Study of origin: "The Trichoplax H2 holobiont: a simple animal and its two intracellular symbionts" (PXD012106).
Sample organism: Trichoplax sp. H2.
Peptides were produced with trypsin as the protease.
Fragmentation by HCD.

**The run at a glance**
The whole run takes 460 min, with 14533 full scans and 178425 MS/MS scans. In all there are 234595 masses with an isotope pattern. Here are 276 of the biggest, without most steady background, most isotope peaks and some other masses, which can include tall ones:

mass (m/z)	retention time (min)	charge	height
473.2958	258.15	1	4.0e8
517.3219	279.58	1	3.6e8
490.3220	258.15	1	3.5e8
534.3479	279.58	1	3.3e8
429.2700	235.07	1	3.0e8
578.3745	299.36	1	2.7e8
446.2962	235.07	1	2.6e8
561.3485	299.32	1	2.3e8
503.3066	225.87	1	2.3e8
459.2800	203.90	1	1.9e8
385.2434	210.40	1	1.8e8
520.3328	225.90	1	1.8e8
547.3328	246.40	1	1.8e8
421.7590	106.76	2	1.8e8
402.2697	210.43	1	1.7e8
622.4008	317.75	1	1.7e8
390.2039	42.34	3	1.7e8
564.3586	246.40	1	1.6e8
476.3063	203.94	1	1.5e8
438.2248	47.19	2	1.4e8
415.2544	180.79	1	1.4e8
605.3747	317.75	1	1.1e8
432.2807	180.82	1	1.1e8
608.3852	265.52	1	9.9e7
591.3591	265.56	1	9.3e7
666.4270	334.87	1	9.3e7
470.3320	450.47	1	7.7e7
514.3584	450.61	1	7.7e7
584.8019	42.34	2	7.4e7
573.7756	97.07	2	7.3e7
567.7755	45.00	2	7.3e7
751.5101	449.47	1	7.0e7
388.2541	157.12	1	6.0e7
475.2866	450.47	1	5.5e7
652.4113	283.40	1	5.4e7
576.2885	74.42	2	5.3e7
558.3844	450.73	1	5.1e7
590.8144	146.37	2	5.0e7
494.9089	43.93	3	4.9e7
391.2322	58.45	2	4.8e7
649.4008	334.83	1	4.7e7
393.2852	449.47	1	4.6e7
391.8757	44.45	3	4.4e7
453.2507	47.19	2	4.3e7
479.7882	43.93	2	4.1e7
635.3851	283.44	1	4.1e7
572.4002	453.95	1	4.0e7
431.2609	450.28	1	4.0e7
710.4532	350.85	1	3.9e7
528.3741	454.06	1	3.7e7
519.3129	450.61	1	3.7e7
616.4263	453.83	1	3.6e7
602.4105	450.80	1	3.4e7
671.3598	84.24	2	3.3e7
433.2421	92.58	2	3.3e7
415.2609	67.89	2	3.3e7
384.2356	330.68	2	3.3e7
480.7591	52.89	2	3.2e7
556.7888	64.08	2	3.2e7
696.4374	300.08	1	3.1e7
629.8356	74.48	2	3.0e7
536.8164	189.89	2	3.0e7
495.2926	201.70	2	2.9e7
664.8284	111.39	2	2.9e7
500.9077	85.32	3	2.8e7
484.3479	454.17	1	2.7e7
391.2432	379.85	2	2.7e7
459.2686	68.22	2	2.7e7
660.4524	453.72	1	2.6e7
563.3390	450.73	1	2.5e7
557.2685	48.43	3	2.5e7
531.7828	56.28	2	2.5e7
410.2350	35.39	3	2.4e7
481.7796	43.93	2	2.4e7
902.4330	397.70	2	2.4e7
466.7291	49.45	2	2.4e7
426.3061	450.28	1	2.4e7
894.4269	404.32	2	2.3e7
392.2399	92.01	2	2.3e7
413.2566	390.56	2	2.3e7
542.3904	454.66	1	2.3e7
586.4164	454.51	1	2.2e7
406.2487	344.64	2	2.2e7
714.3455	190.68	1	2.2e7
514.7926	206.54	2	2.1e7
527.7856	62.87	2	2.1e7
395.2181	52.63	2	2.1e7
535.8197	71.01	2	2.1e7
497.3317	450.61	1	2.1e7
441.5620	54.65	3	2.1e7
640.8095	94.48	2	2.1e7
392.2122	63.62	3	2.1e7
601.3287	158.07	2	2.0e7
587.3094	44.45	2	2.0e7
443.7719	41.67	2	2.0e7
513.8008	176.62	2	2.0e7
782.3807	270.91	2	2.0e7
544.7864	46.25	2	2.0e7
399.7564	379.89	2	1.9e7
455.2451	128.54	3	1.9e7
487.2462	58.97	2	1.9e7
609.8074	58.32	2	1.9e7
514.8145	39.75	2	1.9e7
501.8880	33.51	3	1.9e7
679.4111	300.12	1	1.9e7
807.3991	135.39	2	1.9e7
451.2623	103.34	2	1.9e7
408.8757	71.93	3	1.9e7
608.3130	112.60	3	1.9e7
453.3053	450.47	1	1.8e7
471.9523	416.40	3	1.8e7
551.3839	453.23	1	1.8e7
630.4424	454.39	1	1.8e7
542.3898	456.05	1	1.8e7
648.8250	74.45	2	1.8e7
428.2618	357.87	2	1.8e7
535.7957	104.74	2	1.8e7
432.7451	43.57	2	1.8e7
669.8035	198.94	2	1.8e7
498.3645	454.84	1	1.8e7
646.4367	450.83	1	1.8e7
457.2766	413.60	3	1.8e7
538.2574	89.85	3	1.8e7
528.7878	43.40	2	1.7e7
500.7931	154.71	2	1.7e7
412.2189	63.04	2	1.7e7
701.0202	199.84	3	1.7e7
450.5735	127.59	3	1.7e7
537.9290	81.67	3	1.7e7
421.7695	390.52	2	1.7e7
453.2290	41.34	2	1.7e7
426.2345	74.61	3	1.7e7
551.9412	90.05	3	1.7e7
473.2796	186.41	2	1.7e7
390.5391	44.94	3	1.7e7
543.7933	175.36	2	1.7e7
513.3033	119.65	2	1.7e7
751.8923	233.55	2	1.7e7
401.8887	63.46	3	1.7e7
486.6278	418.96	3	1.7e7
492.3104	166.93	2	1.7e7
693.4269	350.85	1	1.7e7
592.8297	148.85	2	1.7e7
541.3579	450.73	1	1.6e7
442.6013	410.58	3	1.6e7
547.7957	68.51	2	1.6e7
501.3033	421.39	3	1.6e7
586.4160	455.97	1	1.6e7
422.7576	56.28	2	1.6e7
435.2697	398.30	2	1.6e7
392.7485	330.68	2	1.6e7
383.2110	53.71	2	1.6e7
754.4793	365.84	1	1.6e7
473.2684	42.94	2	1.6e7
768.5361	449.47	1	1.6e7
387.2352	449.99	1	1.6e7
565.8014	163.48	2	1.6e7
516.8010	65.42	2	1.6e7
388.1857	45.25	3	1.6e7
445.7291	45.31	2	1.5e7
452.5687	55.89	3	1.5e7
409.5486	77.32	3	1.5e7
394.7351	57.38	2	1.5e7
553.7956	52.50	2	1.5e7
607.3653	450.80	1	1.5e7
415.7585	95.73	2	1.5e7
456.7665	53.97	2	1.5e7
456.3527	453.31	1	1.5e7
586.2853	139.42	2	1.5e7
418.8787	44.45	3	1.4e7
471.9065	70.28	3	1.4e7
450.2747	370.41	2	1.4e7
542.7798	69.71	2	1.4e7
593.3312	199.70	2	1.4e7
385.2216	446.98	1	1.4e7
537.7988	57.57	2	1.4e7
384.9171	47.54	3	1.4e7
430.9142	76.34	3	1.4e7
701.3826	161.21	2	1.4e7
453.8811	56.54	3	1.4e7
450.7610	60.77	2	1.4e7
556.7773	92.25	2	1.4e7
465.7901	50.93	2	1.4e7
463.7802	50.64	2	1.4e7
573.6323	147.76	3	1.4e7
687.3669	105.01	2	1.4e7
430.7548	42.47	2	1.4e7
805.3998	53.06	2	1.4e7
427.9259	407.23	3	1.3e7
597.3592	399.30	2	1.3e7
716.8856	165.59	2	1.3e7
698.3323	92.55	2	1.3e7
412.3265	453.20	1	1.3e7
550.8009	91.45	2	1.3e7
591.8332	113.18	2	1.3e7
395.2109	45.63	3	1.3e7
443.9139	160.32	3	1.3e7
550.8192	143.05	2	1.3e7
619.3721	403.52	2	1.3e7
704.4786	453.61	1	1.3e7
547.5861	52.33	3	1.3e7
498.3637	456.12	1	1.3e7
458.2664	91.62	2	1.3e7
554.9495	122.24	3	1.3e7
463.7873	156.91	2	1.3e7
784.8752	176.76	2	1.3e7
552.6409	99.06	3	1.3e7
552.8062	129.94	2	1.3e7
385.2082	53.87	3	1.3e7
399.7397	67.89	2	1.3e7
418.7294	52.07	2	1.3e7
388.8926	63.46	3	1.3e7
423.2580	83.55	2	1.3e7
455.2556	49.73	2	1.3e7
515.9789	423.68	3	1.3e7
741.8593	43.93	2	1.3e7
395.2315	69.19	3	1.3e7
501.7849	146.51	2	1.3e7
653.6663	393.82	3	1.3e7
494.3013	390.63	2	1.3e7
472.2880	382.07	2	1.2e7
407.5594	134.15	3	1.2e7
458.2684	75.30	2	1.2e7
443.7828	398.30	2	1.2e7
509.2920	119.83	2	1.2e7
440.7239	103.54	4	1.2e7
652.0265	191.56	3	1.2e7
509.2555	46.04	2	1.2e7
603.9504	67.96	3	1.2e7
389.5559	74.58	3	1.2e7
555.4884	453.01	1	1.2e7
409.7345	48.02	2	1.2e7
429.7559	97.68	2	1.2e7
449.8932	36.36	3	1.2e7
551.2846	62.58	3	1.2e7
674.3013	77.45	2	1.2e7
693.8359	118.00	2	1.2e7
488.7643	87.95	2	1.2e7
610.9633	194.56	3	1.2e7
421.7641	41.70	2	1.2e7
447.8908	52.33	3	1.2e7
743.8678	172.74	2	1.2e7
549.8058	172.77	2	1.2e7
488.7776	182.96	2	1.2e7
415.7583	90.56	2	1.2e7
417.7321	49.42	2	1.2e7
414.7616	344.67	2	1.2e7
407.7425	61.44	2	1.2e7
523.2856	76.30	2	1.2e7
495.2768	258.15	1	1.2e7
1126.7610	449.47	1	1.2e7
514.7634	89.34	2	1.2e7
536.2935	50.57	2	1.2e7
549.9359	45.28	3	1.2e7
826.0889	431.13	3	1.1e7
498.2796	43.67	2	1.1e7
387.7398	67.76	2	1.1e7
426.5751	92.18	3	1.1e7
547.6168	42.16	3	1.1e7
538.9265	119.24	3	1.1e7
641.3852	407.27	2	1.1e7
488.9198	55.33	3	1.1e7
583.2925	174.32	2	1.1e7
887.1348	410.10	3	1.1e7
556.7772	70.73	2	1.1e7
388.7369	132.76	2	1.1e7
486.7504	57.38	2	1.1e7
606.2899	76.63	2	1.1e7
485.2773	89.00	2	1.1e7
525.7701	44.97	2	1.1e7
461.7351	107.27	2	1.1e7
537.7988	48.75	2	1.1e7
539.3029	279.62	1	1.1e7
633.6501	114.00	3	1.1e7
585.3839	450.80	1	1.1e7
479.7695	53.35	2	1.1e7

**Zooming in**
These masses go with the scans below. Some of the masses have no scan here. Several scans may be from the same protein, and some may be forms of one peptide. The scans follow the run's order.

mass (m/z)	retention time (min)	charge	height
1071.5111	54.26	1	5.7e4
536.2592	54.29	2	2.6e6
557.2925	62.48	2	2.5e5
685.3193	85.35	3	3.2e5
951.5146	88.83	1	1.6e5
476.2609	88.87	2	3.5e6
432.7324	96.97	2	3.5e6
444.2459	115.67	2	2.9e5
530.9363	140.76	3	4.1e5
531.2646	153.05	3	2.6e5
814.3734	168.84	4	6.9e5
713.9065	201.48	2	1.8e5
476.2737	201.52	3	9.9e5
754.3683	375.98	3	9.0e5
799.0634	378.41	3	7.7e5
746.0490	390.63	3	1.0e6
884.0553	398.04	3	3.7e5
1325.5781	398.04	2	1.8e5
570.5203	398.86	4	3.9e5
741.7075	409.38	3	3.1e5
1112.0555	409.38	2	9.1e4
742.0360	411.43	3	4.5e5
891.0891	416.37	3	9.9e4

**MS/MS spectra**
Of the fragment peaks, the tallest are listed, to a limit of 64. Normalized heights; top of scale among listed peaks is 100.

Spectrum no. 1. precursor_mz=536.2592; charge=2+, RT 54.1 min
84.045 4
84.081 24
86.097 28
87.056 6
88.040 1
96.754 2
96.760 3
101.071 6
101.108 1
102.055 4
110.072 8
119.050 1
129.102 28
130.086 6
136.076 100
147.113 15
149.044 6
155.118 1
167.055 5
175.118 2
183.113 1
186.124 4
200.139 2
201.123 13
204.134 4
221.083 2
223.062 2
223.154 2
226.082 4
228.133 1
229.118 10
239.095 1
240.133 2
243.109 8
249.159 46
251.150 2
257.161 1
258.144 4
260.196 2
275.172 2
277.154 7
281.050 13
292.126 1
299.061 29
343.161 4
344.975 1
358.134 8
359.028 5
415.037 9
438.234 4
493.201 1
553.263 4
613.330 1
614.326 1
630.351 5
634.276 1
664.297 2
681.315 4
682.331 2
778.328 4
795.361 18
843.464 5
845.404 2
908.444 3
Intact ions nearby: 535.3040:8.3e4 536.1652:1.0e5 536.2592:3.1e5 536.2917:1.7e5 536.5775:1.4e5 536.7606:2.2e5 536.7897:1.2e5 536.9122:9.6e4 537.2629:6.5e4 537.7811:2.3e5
ID: YLNQDYQK 99%
Protein: Calpain-3 (TRIADDRAFT_63582, B3RJS5, Trichoplax adhaerens)
Interpreted peaks: imm Q-NH3 at 84.045 | imm K-NH3 at 84.081 | imm L/I at 86.097 | imm N at 87.056 | imm D at 88.040 | imm Q at 101.071 | imm K at 101.108 | y1-H2O at 129.102 | y1-NH3 at 130.086 | imm Y at 136.076 | y1 at 147.113 | LN-CO internal at 200.139 | LN internal at 228.133 | NQ internal at 243.109 | a2 at 249.159 | y2-H2O at 257.161 | y2-NH3 at 258.144 | y2 at 275.172 | b2 at 277.154 | YQ internal at 292.126 | NQD internal at 358.134 | y3 at 438.234 | y4 at 553.263 | b5 at 634.276 | y5-NH3 at 664.297 | y5 at 681.315 | y6-NH3 at 778.328 | y6 at 795.361 | y7 at 908.444

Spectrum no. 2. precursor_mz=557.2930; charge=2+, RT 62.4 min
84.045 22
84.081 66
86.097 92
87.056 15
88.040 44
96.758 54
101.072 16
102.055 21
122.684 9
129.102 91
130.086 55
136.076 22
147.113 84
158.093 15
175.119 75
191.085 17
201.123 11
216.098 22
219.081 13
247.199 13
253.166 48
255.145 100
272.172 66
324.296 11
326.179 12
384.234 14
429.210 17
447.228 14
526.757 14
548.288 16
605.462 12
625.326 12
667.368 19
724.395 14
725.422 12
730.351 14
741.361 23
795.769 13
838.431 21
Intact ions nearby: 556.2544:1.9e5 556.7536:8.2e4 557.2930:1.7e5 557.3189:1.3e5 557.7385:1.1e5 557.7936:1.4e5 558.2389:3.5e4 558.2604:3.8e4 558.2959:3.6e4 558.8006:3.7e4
ID: IRNPWGNEK 99%
Protein: Calpain-3 (TRIADDRAFT_63582, B3RJS5, Trichoplax adhaerens)
Interpreted peaks: imm E-H2O at 84.045 | imm K-NH3 at 84.081 | imm L/I at 86.097 | imm N at 87.056 | imm E at 102.055 | y1-H2O at 129.102 | y1-NH3 at 130.086 | y1 at 147.113 | b2-NH3 at 253.166 | b3 at 384.234 | y4-H2O at 429.210 | y4 at 447.228 | parent-H2O 2+ at 548.288 | b5 at 667.368 | b6 at 724.395 | y6 at 730.351 | b7 at 838.431

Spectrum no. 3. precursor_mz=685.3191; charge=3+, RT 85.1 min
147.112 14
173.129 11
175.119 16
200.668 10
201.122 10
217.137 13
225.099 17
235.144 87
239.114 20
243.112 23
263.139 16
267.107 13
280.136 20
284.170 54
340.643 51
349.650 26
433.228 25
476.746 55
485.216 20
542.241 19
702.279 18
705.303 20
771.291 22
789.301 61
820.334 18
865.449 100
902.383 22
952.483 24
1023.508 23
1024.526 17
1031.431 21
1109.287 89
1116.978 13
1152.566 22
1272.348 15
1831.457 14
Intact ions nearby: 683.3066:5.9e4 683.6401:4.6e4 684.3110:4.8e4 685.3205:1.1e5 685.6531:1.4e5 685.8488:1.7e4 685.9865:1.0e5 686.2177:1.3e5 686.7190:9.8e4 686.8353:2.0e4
ID: HSLM(+15.99)GC(+57.02)SIEASPNQIEHK 99%
Protein: Calpain-3 (TRIADDRAFT_63582, B3RJS5, Trichoplax adhaerens)
Interpreted peaks: y1 at 147.112 | SL-CO internal at 173.129 | SL internal at 201.122 | b2 at 225.099 | EH-CO internal at 239.114 | b4 2+ at 243.112 | EH internal at 267.107 | y2 at 284.170 | y7 2+ at 433.228 | y8 2+ at 476.746 | b4 at 485.216 | b5 at 542.241 | b6 at 702.279 | b7-H2O at 771.291 | b7 at 789.301 | y7 at 865.449 | b8 at 902.383 | y8 at 952.483 | y9 at 1023.508 | b9 at 1031.431 | y10 at 1152.566

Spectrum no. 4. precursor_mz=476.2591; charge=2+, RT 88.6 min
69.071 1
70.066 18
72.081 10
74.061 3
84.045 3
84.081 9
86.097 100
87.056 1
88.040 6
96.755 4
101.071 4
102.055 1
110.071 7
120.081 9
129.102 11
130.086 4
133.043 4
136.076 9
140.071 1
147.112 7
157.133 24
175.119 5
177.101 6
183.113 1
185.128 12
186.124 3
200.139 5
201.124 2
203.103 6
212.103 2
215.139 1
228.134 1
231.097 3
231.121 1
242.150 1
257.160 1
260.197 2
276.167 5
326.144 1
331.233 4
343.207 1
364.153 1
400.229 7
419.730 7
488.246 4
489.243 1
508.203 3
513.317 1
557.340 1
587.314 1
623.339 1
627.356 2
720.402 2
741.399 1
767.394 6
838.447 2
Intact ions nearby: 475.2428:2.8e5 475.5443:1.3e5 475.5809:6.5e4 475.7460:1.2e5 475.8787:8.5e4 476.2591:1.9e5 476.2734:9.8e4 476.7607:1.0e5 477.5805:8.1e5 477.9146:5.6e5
ID: LAGSYEALK 99%
Protein: Calpain-3 (TRIADDRAFT_63582, B3RJS5, Trichoplax adhaerens)
Interpreted peaks: imm E-H2O at 84.045 | imm K-NH3 at 84.081 | imm L/I at 86.097 | imm E at 102.055 | y1-H2O at 129.102 | y1-NH3 at 130.086 | imm Y at 136.076 | y1 at 147.112 | a2 at 157.133 | b2 at 185.128 | b3 at 242.150 | y2 at 260.197 | y3 at 331.233 | YEA internal at 364.153 | y5 at 623.339 | y7 at 767.394

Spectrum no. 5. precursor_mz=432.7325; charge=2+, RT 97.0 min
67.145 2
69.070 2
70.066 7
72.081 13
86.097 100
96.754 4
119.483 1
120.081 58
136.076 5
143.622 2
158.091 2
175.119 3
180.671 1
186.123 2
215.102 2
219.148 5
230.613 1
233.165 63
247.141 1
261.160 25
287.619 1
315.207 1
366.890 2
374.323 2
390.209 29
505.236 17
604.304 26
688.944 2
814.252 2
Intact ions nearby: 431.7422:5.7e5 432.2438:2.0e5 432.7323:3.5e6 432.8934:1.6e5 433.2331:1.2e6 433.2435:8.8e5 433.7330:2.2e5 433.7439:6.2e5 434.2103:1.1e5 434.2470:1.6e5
ID: LFVDGASR 75%
Protein: Calpain-3 (TRIADDRAFT_63582, B3RJS5, Trichoplax adhaerens), if the peptide is right
Interpreted peaks: imm V at 72.081 | imm L/I at 86.097 | imm F at 120.081 | y1-NH3 at 158.091 | y1 at 175.119 | VD internal at 215.102 | a2 at 233.165 | b2 at 261.160 | y4 at 390.209 | y5 at 505.236 | y6 at 604.304

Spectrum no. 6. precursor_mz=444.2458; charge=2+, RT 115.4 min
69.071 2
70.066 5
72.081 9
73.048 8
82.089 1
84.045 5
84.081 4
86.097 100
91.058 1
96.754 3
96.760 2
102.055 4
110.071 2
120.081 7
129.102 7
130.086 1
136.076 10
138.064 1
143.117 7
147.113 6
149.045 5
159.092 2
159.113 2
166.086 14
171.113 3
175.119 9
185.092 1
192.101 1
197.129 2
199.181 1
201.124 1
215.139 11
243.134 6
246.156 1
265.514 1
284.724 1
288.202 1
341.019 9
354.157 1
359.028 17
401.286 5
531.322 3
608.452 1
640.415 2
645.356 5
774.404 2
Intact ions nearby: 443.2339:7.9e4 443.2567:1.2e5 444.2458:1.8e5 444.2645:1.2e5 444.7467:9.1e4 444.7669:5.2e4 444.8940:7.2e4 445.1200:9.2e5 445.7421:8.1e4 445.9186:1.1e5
ID: IEEDLIR 95%
Protein: Calpain-3 (TRIADDRAFT_63582, B3RJS5, Trichoplax adhaerens)
Interpreted peaks: imm E-H2O at 84.045 | imm L/I at 86.097 | imm E at 102.055 | y1 at 175.119 | a2 at 215.139 | b2 at 243.134 | y2 at 288.202 | y3 at 401.286 | y5 at 645.356 | y6 at 774.404

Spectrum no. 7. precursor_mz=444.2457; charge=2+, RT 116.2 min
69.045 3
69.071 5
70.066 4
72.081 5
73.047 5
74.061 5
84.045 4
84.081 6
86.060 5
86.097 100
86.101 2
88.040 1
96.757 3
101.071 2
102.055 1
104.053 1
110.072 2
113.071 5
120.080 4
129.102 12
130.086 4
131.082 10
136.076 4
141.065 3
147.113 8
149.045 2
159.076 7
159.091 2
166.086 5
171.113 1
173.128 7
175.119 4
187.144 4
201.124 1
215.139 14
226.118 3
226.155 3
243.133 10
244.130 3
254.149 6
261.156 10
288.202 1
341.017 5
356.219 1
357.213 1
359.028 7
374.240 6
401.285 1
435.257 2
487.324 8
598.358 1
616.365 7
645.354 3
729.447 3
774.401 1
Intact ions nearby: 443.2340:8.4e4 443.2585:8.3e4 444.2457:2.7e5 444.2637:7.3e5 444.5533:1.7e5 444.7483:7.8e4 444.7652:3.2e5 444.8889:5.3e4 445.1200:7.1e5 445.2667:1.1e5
Same precursor as scan 6. The peaks in common include that scan's b2, y1, y2, y3, y5 and y6.
ID: IEEDLIR 95%
Protein: Calpain-3 (TRIADDRAFT_63582, B3RJS5, Trichoplax adhaerens)
Interpreted peaks: imm E-H2O at 84.045 | imm L/I at 86.097 | imm D at 88.040 | imm E at 102.055 | y1 at 175.119 | a2 at 215.139 | b2 at 243.133 | y2 at 288.202 | y3 at 401.285 | y5 at 645.354 | y6 at 774.401
Looks chimeric with: GTIEILNK, 2+, precursor 444.26. Ions: y1 at 147.113 | b2 at 159.076 | y2 at 261.156 | y3 at 374.240 | y4 at 487.324 | y5 at 616.365 | y6 at 729.447

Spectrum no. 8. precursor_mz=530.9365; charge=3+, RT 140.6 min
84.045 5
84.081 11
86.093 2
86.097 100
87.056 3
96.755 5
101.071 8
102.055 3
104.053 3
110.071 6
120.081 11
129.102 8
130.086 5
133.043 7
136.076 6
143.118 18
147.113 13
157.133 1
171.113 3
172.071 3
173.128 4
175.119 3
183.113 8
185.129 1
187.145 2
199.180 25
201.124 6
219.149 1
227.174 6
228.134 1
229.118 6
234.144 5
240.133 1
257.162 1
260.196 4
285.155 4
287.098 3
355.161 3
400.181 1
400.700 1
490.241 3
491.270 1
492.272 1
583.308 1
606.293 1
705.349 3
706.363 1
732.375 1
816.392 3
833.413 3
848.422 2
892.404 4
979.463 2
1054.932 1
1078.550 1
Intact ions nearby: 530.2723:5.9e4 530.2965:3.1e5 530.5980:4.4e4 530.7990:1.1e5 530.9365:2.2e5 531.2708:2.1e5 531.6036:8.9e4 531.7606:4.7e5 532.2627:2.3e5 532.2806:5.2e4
ID: LDNGLVMGHAYSVSK 99%
Protein: Calpain-3 (TRIADDRAFT_63582, B3RJS5, Trichoplax adhaerens)
Interpreted peaks: imm K-NH3 at 84.081 | imm L/I at 86.097 | imm N at 87.056 | imm M at 104.053 | imm H at 110.071 | y1-H2O at 129.102 | y1-NH3 at 130.086 | imm Y at 136.076 | GL-CO internal at 143.118 | y1 at 147.113 | GL internal at 171.113 | NG internal at 172.071 | a2 at 201.124 | b2 at 229.118 | y2 at 234.144 | NGL internal at 285.155 | DNG internal at 287.098 | b4 at 400.181 | y9 2+ at 490.241 | y5 at 583.308 | y8 at 848.422 | y9 at 979.463

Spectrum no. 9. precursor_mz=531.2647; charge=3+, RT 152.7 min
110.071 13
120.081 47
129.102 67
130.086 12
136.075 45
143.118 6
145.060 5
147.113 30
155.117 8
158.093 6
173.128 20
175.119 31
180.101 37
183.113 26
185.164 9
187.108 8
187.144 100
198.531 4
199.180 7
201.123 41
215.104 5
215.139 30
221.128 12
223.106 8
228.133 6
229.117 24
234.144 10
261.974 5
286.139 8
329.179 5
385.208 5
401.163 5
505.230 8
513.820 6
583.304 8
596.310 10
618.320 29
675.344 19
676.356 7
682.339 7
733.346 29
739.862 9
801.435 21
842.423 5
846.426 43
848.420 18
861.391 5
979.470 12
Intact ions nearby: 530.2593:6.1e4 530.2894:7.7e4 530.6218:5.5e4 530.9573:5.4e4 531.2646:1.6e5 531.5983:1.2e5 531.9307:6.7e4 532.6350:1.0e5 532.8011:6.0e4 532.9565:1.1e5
Relative to scan 8, this peptide measures about 0.98 Da heavier. Recurring here: that scan's b2, y1, y2, y5, y8 and y9. Moved by the same mass: that scan's b4 to 401.163.
ID: LDN(+0.98)GLVMGHAYSVSK 95%
Protein: Calpain-3 (TRIADDRAFT_63582, B3RJS5, Trichoplax adhaerens)
Interpreted peaks: imm H at 110.071 | y1-H2O at 129.102 | y1-NH3 at 130.086 | imm Y at 136.075 | y1 at 147.113 | a2 at 201.123 | b2 at 229.117 | y2 at 234.144 | N(+0.98)GL internal at 286.139 | N(+0.98)GLV internal at 385.208 | b4 at 401.163 | y5 at 583.304 | y11 2+ at 596.310 | y13 2+ at 682.339 | y14 2+ at 739.862 | y8 at 848.420 | y9 at 979.470

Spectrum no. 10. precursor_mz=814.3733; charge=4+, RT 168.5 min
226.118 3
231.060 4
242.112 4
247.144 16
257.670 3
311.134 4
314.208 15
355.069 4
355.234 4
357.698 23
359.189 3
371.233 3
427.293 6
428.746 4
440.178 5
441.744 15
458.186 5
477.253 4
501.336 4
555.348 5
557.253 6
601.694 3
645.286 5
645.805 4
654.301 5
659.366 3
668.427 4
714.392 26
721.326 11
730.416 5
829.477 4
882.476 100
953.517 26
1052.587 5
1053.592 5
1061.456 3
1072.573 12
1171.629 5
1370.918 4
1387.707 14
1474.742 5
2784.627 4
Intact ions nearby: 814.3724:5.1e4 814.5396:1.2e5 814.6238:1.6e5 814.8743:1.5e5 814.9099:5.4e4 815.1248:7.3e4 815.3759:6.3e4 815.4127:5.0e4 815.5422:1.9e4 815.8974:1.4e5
ID: VFTEKPATC(+57.02)SGEVDDDC(+57.02)QYVAPAPQVQSR 60%
Protein: Calpain-3 (TRIADDRAFT_63582, B3RJS5, Trichoplax adhaerens), if the peptide is right
Interpreted peaks: PQ internal at 226.118 | DD internal at 231.060 | b2 at 247.144 | y6 2+ at 357.698 | y8 2+ at 441.744 | b12 2+ at 654.301 | y6 at 714.392 | y8 at 882.476 | y9 at 953.517 | y10 at 1052.587 | y10 M+1 at 1053.592

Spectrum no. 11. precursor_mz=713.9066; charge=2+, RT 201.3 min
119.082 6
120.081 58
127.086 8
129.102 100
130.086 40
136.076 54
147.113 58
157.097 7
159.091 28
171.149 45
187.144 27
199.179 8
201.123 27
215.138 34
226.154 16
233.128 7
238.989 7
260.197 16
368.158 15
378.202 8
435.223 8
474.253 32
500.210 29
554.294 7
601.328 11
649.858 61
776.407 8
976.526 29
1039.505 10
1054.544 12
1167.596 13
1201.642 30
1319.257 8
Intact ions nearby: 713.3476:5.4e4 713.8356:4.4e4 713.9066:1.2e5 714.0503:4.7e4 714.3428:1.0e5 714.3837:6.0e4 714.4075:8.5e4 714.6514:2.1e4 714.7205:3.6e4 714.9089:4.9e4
ID: KPPNNLFDQILK 90%
Protein: Calpain-3 (TRIADDRAFT_63582, B3RJS5, Trichoplax adhaerens)
Interpreted peaks: imm F at 120.081 | y1-H2O at 129.102 | y1-NH3 at 130.086 | y1 at 147.113 | b2 at 226.154 | y2 at 260.197 | y10 2+ at 601.328 | y11 2+ at 649.858 | b9 at 1054.544 | b10 at 1167.596 | y10 at 1201.642

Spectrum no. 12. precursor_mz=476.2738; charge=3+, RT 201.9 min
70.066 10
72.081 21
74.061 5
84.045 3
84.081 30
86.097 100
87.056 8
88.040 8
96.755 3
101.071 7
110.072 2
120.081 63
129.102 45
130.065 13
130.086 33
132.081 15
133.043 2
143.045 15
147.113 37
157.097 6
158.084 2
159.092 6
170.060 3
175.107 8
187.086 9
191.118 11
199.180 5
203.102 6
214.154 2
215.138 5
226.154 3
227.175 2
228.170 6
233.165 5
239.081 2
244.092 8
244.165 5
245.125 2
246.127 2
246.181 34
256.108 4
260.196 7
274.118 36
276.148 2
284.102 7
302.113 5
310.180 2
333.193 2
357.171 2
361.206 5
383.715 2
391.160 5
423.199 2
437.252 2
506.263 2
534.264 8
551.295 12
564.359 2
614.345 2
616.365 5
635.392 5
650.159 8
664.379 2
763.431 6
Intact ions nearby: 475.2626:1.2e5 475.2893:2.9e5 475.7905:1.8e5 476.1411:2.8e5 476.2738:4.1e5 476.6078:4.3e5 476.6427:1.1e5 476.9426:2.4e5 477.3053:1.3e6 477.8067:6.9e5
Same neutral mass as scan 11, in a different charge state. Recurring here: that scan's b2, y1 and y2.
ID: KPPNNLFDQILK 99%
Protein: Calpain-3 (TRIADDRAFT_63582, B3RJS5, Trichoplax adhaerens)
Interpreted peaks: imm P at 70.066 | y1 2+ at 74.061 | imm Q-NH3 at 84.045 | imm K-NH3 at 84.081 | imm L/I at 86.097 | imm N at 87.056 | imm D at 88.040 | imm Q at 101.071 | imm F at 120.081 | y1-H2O at 129.102 | y1-NH3 at 130.086 | y1 at 147.113 | IL-CO internal at 199.180 | b2 at 226.154 | IL internal at 227.175 | DQ internal at 244.092 | y2 at 260.196 | b5 2+ at 276.148 | FDQ internal at 391.160 | PPNN internal at 423.199 | b4 at 437.252 | b5-NH3 at 534.264 | b5 at 551.295 | y5 at 616.365 | b6 at 664.379 | y6 at 763.431

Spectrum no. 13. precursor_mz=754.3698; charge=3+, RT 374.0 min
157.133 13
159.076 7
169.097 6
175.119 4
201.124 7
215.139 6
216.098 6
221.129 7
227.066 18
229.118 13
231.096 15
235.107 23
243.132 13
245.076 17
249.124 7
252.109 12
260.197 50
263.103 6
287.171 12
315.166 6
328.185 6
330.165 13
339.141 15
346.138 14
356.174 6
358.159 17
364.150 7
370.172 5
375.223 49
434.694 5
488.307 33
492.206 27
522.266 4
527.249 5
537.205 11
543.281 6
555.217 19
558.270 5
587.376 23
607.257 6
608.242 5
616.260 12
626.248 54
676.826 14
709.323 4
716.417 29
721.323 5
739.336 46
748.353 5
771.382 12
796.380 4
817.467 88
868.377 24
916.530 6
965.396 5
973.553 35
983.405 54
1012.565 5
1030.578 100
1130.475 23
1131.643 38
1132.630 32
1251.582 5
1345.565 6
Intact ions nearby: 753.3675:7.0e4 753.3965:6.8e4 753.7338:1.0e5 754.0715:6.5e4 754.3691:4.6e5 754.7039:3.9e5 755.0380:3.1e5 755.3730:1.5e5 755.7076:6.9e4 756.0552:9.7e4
ID: GGHSSEALEDFTGGVTEVIDLK 99%
Protein: Calpain-3 (TRIADDRAFT_63582, B3RJS5, Trichoplax adhaerens)
Interpreted peaks: TG internal at 159.076 | VT internal at 201.124 | LE-CO internal at 215.139 | TGG internal at 216.098 | FT-CO internal at 221.129 | ED-H2O internal at 227.066 | EV internal at 229.118 | TE internal at 231.096 | DF-CO internal at 235.107 | LE internal at 243.132 | ED internal at 245.076 | FT internal at 249.124 | b3 at 252.109 | y2 at 260.197 | DF internal at 263.103 | TGGV internal at 315.166 | VID internal at 328.185 | VTE internal at 330.165 | b4 at 339.141 | DFT-H2O internal at 346.138 | LED internal at 358.159 | DFT internal at 364.150 | b8 2+ at 370.172 | y3 at 375.223 | b9 2+ at 434.694 | y4 at 488.307 | b10 2+ at 492.206 | b6-H2O at 537.205 | b6 at 555.217 | y5 at 587.376 | b12-H2O 2+ at 607.257 | b7-H2O at 608.242 | b12 2+ at 616.260 | b7 at 626.248 | y6 at 716.417 | b8-H2O at 721.323 | b8 at 739.336 | y7 at 817.467 | b9 at 868.377 | y8 at 916.530 | b10-H2O at 965.396 | y9 at 973.553 | b10 at 983.405 | y10-H2O at 1012.565 | y10 at 1030.578 | b11 at 1130.475 | b14 at 1345.565

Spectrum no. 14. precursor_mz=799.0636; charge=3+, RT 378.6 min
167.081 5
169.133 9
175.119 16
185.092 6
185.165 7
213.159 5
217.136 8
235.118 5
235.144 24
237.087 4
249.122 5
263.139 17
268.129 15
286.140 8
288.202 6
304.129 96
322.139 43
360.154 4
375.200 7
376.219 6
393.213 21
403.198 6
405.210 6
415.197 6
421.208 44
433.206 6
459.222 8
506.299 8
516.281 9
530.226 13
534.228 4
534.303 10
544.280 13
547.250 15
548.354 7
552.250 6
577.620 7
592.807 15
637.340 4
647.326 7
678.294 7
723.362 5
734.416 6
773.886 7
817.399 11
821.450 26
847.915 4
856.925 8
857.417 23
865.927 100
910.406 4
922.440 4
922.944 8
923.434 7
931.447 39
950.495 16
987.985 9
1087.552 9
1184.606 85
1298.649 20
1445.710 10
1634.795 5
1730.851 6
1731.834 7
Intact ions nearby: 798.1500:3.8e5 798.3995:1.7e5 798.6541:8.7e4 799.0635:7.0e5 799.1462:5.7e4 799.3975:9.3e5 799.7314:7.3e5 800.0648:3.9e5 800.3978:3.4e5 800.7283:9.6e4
ID: GTYVIMPSTFNPHESGEFLLR 99%
Protein: Calpain-3 (TRIADDRAFT_63582, B3RJS5, Trichoplax adhaerens)
Interpreted peaks: PS-H2O internal at 167.081 | y1 at 175.119 | PS internal at 185.092 | VI-CO internal at 185.165 | VI internal at 213.159 | PH internal at 235.118 | YV-CO internal at 235.144 | TF internal at 249.122 | YV internal at 263.139 | PST-H2O internal at 268.129 | PST internal at 286.140 | y2 at 288.202 | b3-H2O at 304.129 | b3 at 322.139 | a4 at 393.213 | b4-H2O at 403.198 | b4 at 421.208 | PSTF internal at 433.206 | b5-H2O at 516.281 | y9 2+ at 544.280 | PSTFN internal at 547.250 | y4 at 548.354 | y10 2+ at 592.807 | b6-H2O at 647.326 | y6 at 734.416 | y13 2+ at 773.886 | y14 2+ at 817.399 | y7 at 821.450 | y15-H2O 2+ at 856.925 | y15-NH3 2+ at 857.417 | y15 2+ at 865.927 | y16-H2O 2+ at 922.440 | y16-H2O 2+ M+1 at 922.944 | y16 2+ at 931.447 | y8 at 950.495 | y17 2+ at 987.985 | y9 at 1087.552 | y10 at 1184.606 | y11 at 1298.649 | y15 at 1730.851

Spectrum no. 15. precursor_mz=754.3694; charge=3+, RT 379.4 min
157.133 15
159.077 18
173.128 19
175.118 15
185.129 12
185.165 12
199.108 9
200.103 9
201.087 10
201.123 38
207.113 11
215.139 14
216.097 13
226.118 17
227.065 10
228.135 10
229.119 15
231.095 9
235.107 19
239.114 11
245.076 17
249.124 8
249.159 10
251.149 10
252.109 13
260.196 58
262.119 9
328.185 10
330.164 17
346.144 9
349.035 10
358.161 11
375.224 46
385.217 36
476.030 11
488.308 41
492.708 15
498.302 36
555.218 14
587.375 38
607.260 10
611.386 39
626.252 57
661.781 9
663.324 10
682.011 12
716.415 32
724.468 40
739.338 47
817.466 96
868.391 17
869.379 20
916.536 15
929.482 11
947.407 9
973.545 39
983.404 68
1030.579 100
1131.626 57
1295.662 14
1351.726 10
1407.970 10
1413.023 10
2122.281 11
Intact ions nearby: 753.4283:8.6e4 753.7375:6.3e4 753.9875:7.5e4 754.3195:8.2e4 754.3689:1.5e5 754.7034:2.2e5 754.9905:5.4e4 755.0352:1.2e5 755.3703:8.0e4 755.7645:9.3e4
The same precursor as scan 13, but 5 min later. Shared peaks include scan 13's y2, y3, y4, y5, y6, y7, y8 and y10.
ID: GGHSSEALEDFTGGVTEVIDLK 99%
Protein: Calpain-3 (TRIADDRAFT_63582, B3RJS5, Trichoplax adhaerens)
Interpreted peaks: AL-CO internal at 157.133 | TG internal at 159.077 | VT-CO internal at 173.128 | AL internal at 185.129 | EA internal at 201.087 | VT internal at 201.123 | TGG internal at 216.097 | ED-H2O internal at 227.065 | EV internal at 229.119 | TE internal at 231.095 | ED internal at 245.076 | FT internal at 249.124 | b3 at 252.109 | y2 at 260.196 | VID internal at 328.185 | VTE internal at 330.164 | LED internal at 358.161 | y3 at 375.224 | y4 at 488.308 | b6 at 555.218 | y5 at 587.375 | b12-H2O 2+ at 607.260 | b7 at 626.252 | y6 at 716.415 | b8 at 739.338 | y7 at 817.466 | y8 at 916.536 | b10 at 983.404 | y10 at 1030.579 | y11 at 1131.626

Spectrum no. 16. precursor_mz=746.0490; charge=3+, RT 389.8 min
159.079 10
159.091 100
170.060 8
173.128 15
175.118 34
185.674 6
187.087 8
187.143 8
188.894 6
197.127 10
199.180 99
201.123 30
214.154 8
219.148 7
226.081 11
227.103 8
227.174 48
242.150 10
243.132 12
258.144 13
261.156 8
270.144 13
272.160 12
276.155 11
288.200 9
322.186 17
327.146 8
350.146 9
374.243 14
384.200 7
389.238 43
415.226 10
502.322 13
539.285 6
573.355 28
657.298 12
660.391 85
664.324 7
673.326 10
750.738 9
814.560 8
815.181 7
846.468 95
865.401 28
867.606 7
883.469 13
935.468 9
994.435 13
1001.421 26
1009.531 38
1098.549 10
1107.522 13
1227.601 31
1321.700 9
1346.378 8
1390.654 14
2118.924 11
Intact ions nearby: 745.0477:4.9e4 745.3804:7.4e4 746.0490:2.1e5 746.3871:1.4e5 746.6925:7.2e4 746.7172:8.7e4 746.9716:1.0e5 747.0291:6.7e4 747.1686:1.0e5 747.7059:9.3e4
ID: LIFVHSADTNEYWSALLEK 99%
Protein: Calpain-3 (TRIADDRAFT_63582, B3RJS5, Trichoplax adhaerens)
Interpreted peaks: imm W at 159.091 | a2 at 199.180 | b2 at 227.174 | LE internal at 243.132 | y2-H2O at 258.144 | SAL internal at 272.160 | y2 at 276.155 | y6-NH3 2+ at 322.186 | YW internal at 350.146 | b3 at 374.243 | FVH internal at 384.200 | y3 at 389.238 | y7-NH3 2+ at 415.226 | y4 at 502.322 | y5 at 573.355 | y6 at 660.391 | y7 at 846.468 | b8 at 883.469 | y8 at 1009.531 | b10 at 1098.549 | b11 at 1227.601 | b12 at 1390.654

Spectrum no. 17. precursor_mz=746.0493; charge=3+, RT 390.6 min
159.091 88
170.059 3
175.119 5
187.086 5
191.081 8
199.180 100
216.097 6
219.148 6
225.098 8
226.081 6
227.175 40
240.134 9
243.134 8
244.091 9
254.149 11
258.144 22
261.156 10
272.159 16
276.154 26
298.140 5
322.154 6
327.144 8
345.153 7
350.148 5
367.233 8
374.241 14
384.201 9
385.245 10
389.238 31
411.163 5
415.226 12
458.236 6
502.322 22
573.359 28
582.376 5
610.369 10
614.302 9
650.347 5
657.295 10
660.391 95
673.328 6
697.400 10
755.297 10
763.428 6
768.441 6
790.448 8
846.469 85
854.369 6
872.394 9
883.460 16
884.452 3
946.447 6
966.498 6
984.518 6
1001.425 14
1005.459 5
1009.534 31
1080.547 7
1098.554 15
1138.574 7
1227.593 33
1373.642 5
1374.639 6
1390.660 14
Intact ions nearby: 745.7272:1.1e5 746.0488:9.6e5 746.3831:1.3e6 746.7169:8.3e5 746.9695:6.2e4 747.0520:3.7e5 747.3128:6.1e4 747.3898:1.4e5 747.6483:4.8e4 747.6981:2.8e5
Same precursor as scan 16. Shared peaks include scan 16's b12, y2, y3, y4, y5, y6, y7 and y8.
ID: LIFVHSADTNEYWSALLEK 99%
Protein: Calpain-3 (TRIADDRAFT_63582, B3RJS5, Trichoplax adhaerens)
Interpreted peaks: imm W at 159.091 | a2 at 199.180 | TN internal at 216.097 | HS internal at 225.098 | NE-H2O internal at 226.081 | b2 at 227.175 | LE internal at 243.134 | NE internal at 244.091 | SAL-H2O internal at 254.149 | y2-H2O at 258.144 | SAL internal at 272.159 | y2 at 276.154 | YW-CO internal at 322.154 | WSA-H2O internal at 327.144 | WSA internal at 345.153 | YW internal at 350.148 | b3 at 374.241 | FVH internal at 384.201 | SALL internal at 385.245 | y3 at 389.238 | HSAD internal at 411.163 | y7-NH3 2+ at 415.226 | WSAL internal at 458.236 | y4 at 502.322 | y5 at 573.359 | a5 at 582.376 | b5 at 610.369 | b11 2+ at 614.302 | y6 at 660.391 | b6 at 697.400 | b7 at 768.441 | y7 at 846.469 | b8 at 883.460 | b9-H2O at 966.498 | b9 at 984.518 | y8 at 1009.534 | b10-H2O at 1080.547 | b10 at 1098.554 | y9 at 1138.574 | b11 at 1227.593 | b12-NH3 at 1373.642 | b12-NH3 M+1 at 1374.639 | b12 at 1390.660

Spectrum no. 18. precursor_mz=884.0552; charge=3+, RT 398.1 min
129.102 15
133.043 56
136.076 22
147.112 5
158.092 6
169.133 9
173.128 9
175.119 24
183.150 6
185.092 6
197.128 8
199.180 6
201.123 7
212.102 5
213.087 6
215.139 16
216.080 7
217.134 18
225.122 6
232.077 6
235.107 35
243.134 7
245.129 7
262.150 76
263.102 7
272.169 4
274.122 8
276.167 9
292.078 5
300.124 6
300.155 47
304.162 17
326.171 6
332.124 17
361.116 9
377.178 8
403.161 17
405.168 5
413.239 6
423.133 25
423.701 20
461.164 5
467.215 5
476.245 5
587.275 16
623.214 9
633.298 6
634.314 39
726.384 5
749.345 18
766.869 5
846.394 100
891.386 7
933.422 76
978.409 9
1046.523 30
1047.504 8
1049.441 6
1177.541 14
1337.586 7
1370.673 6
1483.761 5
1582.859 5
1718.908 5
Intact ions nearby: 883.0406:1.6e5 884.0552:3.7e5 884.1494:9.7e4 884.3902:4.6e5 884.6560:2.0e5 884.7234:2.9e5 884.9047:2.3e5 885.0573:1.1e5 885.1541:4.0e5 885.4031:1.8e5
ID: DFC(+57.02)AEFSTLEIC(+57.02)MLSPDSAVDSR 99%
Protein: Calpain-3 (TRIADDRAFT_63582, B3RJS5, Trichoplax adhaerens)
Interpreted peaks: imm C(cam) at 133.043 | y1-NH3 at 158.092 | LS-CO internal at 173.128 | y1 at 175.119 | SP internal at 185.092 | TL-H2O internal at 197.128 | LS internal at 201.123 | PD internal at 213.087 | TL internal at 215.139 | LE-H2O internal at 225.122 | C(+57.02)A internal at 232.077 | a2 at 235.107 | LE internal at 243.134 | y2 at 262.150 | b2 at 263.102 | IC(+57.02) internal at 274.122 | C(+57.02)M internal at 292.078 | C(+57.02)AE internal at 361.116 | y3 at 377.178 | EIC(+57.02) internal at 403.161 | b3 at 423.133 | y8 2+ at 423.701 | y9 2+ at 467.215 | y4 at 476.245 | b5 at 623.214 | y6 at 634.314 | y7 at 749.345 | y8 at 846.394 | y9 at 933.422 | y11 at 1177.541 | y12 at 1337.586

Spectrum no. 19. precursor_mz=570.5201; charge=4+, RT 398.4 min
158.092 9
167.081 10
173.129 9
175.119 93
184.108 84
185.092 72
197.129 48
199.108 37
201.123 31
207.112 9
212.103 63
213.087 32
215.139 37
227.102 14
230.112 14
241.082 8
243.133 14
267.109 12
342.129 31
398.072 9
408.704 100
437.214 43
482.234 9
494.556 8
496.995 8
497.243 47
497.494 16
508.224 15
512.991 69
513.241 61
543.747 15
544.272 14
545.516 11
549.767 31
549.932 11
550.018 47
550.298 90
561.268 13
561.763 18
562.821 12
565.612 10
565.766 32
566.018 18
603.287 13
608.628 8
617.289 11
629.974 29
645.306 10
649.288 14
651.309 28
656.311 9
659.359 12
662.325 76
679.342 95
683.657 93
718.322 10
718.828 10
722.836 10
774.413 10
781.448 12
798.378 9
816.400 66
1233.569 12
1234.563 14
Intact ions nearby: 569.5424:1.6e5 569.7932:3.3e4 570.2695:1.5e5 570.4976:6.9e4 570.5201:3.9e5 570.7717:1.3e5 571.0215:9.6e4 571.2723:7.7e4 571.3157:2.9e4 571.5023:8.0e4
ID: QTPEEM(+15.99)RLENAFHEIFDR with an M+1 precursor 98%
Protein: Calpain-3 (TRIADDRAFT_63582, B3RJS5, Trichoplax adhaerens)
Interpreted peaks: y1-NH3 at 158.092 | y1 at 175.119 | TP internal at 199.108 | b2-H2O at 212.103 | b2-NH3 at 213.087 | LE-CO internal at 215.139 | PE internal at 227.102 | b2 at 230.112 | LE internal at 243.133 | HE internal at 267.109 | y6 2+ at 408.704 | y3 at 437.214 | y7 2+ at 482.234 | y16 4+ at 512.991 | y16 4+ M+1 at 513.241 | y4 at 550.298 | b9 2+ at 565.766 | parent-NH3 4+ at 566.018 | y15 3+ at 651.309 | y5 at 679.342 | y16 3+ at 683.657 | b12-H2O 2+ at 722.836 | y6 at 816.400

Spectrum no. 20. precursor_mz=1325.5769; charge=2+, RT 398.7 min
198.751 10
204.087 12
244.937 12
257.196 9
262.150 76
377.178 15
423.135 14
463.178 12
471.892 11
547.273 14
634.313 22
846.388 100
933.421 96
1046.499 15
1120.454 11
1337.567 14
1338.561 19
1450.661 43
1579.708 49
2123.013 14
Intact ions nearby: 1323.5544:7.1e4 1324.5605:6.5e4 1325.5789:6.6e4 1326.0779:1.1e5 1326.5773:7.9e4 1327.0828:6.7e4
The same neutral mass as scan 18, in a different charge state. Shared peaks include scan 18's b3, y2, y3, y6, y8, y9 and y12.
ID: DFC(+57.02)AEFSTLEIC(+57.02)MLSPDSAVDSR 99%
Protein: Calpain-3 (TRIADDRAFT_63582, B3RJS5, Trichoplax adhaerens)
Interpreted peaks: y2 at 262.150 | y3 at 377.178 | b3 at 423.135 | y5 at 547.273 | y6 at 634.313 | y8 at 846.388 | y9 at 933.421 | y10 at 1046.499 | y12 at 1337.567 | y12 M+1 at 1338.561 | y13 at 1450.661 | y14 at 1579.708

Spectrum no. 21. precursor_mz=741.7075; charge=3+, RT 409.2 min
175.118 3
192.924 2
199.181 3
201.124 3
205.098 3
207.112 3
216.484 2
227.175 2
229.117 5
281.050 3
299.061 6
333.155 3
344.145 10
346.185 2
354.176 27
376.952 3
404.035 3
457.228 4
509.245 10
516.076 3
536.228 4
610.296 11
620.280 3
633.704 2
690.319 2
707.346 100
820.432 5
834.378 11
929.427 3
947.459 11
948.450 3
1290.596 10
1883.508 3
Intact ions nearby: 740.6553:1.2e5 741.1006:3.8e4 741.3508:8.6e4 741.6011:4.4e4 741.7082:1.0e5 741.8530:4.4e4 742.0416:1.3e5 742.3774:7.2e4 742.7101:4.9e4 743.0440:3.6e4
ID: FGQWTDVIIDDLLPTYNGR 99%
Protein: Calpain-3 (TRIADDRAFT_63582, B3RJS5, Trichoplax adhaerens)
Interpreted peaks: y1 at 175.118 | II-CO internal at 199.181 | ID-CO internal at 201.124 | b2 at 205.098 | II internal at 227.175 | ID internal at 229.117 | b3 at 333.155 | IDD internal at 344.145 | y3 at 346.185 | y6 2+ at 354.176 | IIDD internal at 457.228 | y4 at 509.245 | y5 at 610.296 | b5 at 620.280 | y6-NH3 at 690.319 | y6 at 707.346 | y7 at 820.432 | b7 at 834.378 | b8 at 947.459 | b11 at 1290.596

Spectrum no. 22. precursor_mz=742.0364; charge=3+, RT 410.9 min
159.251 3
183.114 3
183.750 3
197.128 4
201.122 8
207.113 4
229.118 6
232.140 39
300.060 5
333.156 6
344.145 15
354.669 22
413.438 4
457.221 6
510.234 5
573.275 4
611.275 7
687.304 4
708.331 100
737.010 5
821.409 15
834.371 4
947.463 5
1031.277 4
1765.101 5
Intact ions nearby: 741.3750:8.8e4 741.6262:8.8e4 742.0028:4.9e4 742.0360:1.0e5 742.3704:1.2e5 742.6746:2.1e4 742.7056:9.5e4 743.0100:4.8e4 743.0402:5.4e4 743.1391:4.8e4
Against scan 21, this peptide measures about 0.99 Da heavier. Recurring here: that scan's b3, b7 and b8. Shifted by that mass, divided by the ion's charge: scan 21's y4 to 510.234, y5 to 611.275, y6 to 708.331, y6 2+ to 354.669, y7 to 821.409.
ID: FGQWTDVIIDDLLPTYN(+0.98)GR 90%
Protein: Calpain-3 (TRIADDRAFT_63582, B3RJS5, Trichoplax adhaerens)
Interpreted peaks: ID-CO internal at 201.122 | ID internal at 229.118 | y2 at 232.140 | b3 at 333.156 | IDD internal at 344.145 | y6 2+ at 354.669 | y4 at 510.234 | y5 at 611.275 | y6 at 708.331 | y7 at 821.409 | b7 at 834.371 | b8 at 947.463

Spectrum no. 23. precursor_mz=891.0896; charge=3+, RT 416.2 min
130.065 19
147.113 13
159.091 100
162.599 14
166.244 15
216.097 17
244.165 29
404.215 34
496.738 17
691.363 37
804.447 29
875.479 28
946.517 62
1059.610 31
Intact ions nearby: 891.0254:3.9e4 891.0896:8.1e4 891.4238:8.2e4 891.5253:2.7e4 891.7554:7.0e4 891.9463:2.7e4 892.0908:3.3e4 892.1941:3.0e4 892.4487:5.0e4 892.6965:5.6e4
ID: LDIC(+57.02)QGM(+15.99)LGDC(+57.02)WFLAAISSLAGEK 90%
Protein: Calpain-3 (TRIADDRAFT_63582, B3RJS5, Trichoplax adhaerens)
Interpreted peaks: y1 at 147.113 | imm W at 159.091 | y4 at 404.215 | y7 at 691.363 | y8 at 804.447 | y9 at 875.479 | y10 at 946.517 | y11 at 1059.610

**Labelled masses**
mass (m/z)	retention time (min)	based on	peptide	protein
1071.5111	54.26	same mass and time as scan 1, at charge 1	YLNQDYQK	Calpain-3 (B3RJS5)
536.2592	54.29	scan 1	YLNQDYQK	Calpain-3 (B3RJS5)
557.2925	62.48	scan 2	IRNPWGNEK	Calpain-3 (B3RJS5)
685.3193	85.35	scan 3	HSLM(+15.99)GC(+57.02)SIEASPNQIEHK	Calpain-3 (B3RJS5)
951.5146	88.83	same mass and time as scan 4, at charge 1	LAGSYEALK	Calpain-3 (B3RJS5)
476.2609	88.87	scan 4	LAGSYEALK	Calpain-3 (B3RJS5)
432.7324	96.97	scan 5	LFVDGASR (uncertain)	Calpain-3 (B3RJS5), if the peptide is right
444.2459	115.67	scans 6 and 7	IEEDLIR	Calpain-3 (B3RJS5)
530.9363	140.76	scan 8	LDNGLVMGHAYSVSK	Calpain-3 (B3RJS5)
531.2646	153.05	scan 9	LDN(+0.98)GLVMGHAYSVSK	Calpain-3 (B3RJS5)
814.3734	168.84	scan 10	VFTEKPATC(+57.02)SGEVDDDC(+57.02)QYVAPAPQVQSR (uncertain)	Calpain-3 (B3RJS5), if the peptide is right
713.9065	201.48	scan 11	KPPNNLFDQILK	Calpain-3 (B3RJS5)
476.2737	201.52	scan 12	KPPNNLFDQILK	Calpain-3 (B3RJS5)
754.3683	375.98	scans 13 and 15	GGHSSEALEDFTGGVTEVIDLK	Calpain-3 (B3RJS5)
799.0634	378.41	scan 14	GTYVIMPSTFNPHESGEFLLR	Calpain-3 (B3RJS5)
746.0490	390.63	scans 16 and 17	LIFVHSADTNEYWSALLEK	Calpain-3 (B3RJS5)
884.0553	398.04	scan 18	DFC(+57.02)AEFSTLEIC(+57.02)MLSPDSAVDSR	Calpain-3 (B3RJS5)
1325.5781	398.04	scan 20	DFC(+57.02)AEFSTLEIC(+57.02)MLSPDSAVDSR	Calpain-3 (B3RJS5)
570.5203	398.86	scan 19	QTPEEM(+15.99)RLENAFHEIFDR with an M+1 precursor	Calpain-3 (B3RJS5)
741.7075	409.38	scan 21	FGQWTDVIIDDLLPTYNGR	Calpain-3 (B3RJS5)
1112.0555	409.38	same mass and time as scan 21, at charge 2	FGQWTDVIIDDLLPTYNGR	Calpain-3 (B3RJS5)
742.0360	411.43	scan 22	FGQWTDVIIDDLLPTYN(+0.98)GR	Calpain-3 (B3RJS5)
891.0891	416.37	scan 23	LDIC(+57.02)QGM(+15.99)LGDC(+57.02)WFLAAISSLAGEK	Calpain-3 (B3RJS5)

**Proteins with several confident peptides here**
- Scans 1, 2, 3, 4, 6, 7, 8, 9, 11, 12, 13, 14, 15, 16, 17, 18, 19, 20, 21, 22 and 23: 14 peptides of Calpain-3 (TRIADDRAFT_63582, B3RJS5, Trichoplax adhaerens). These scans cover residues 11-18, 74-97, 125-162, 167-209, 214-246, 256-271, 311-333, 455-475 and 505-522 of its 692 residues. Scans 5 and 10 may belong here too.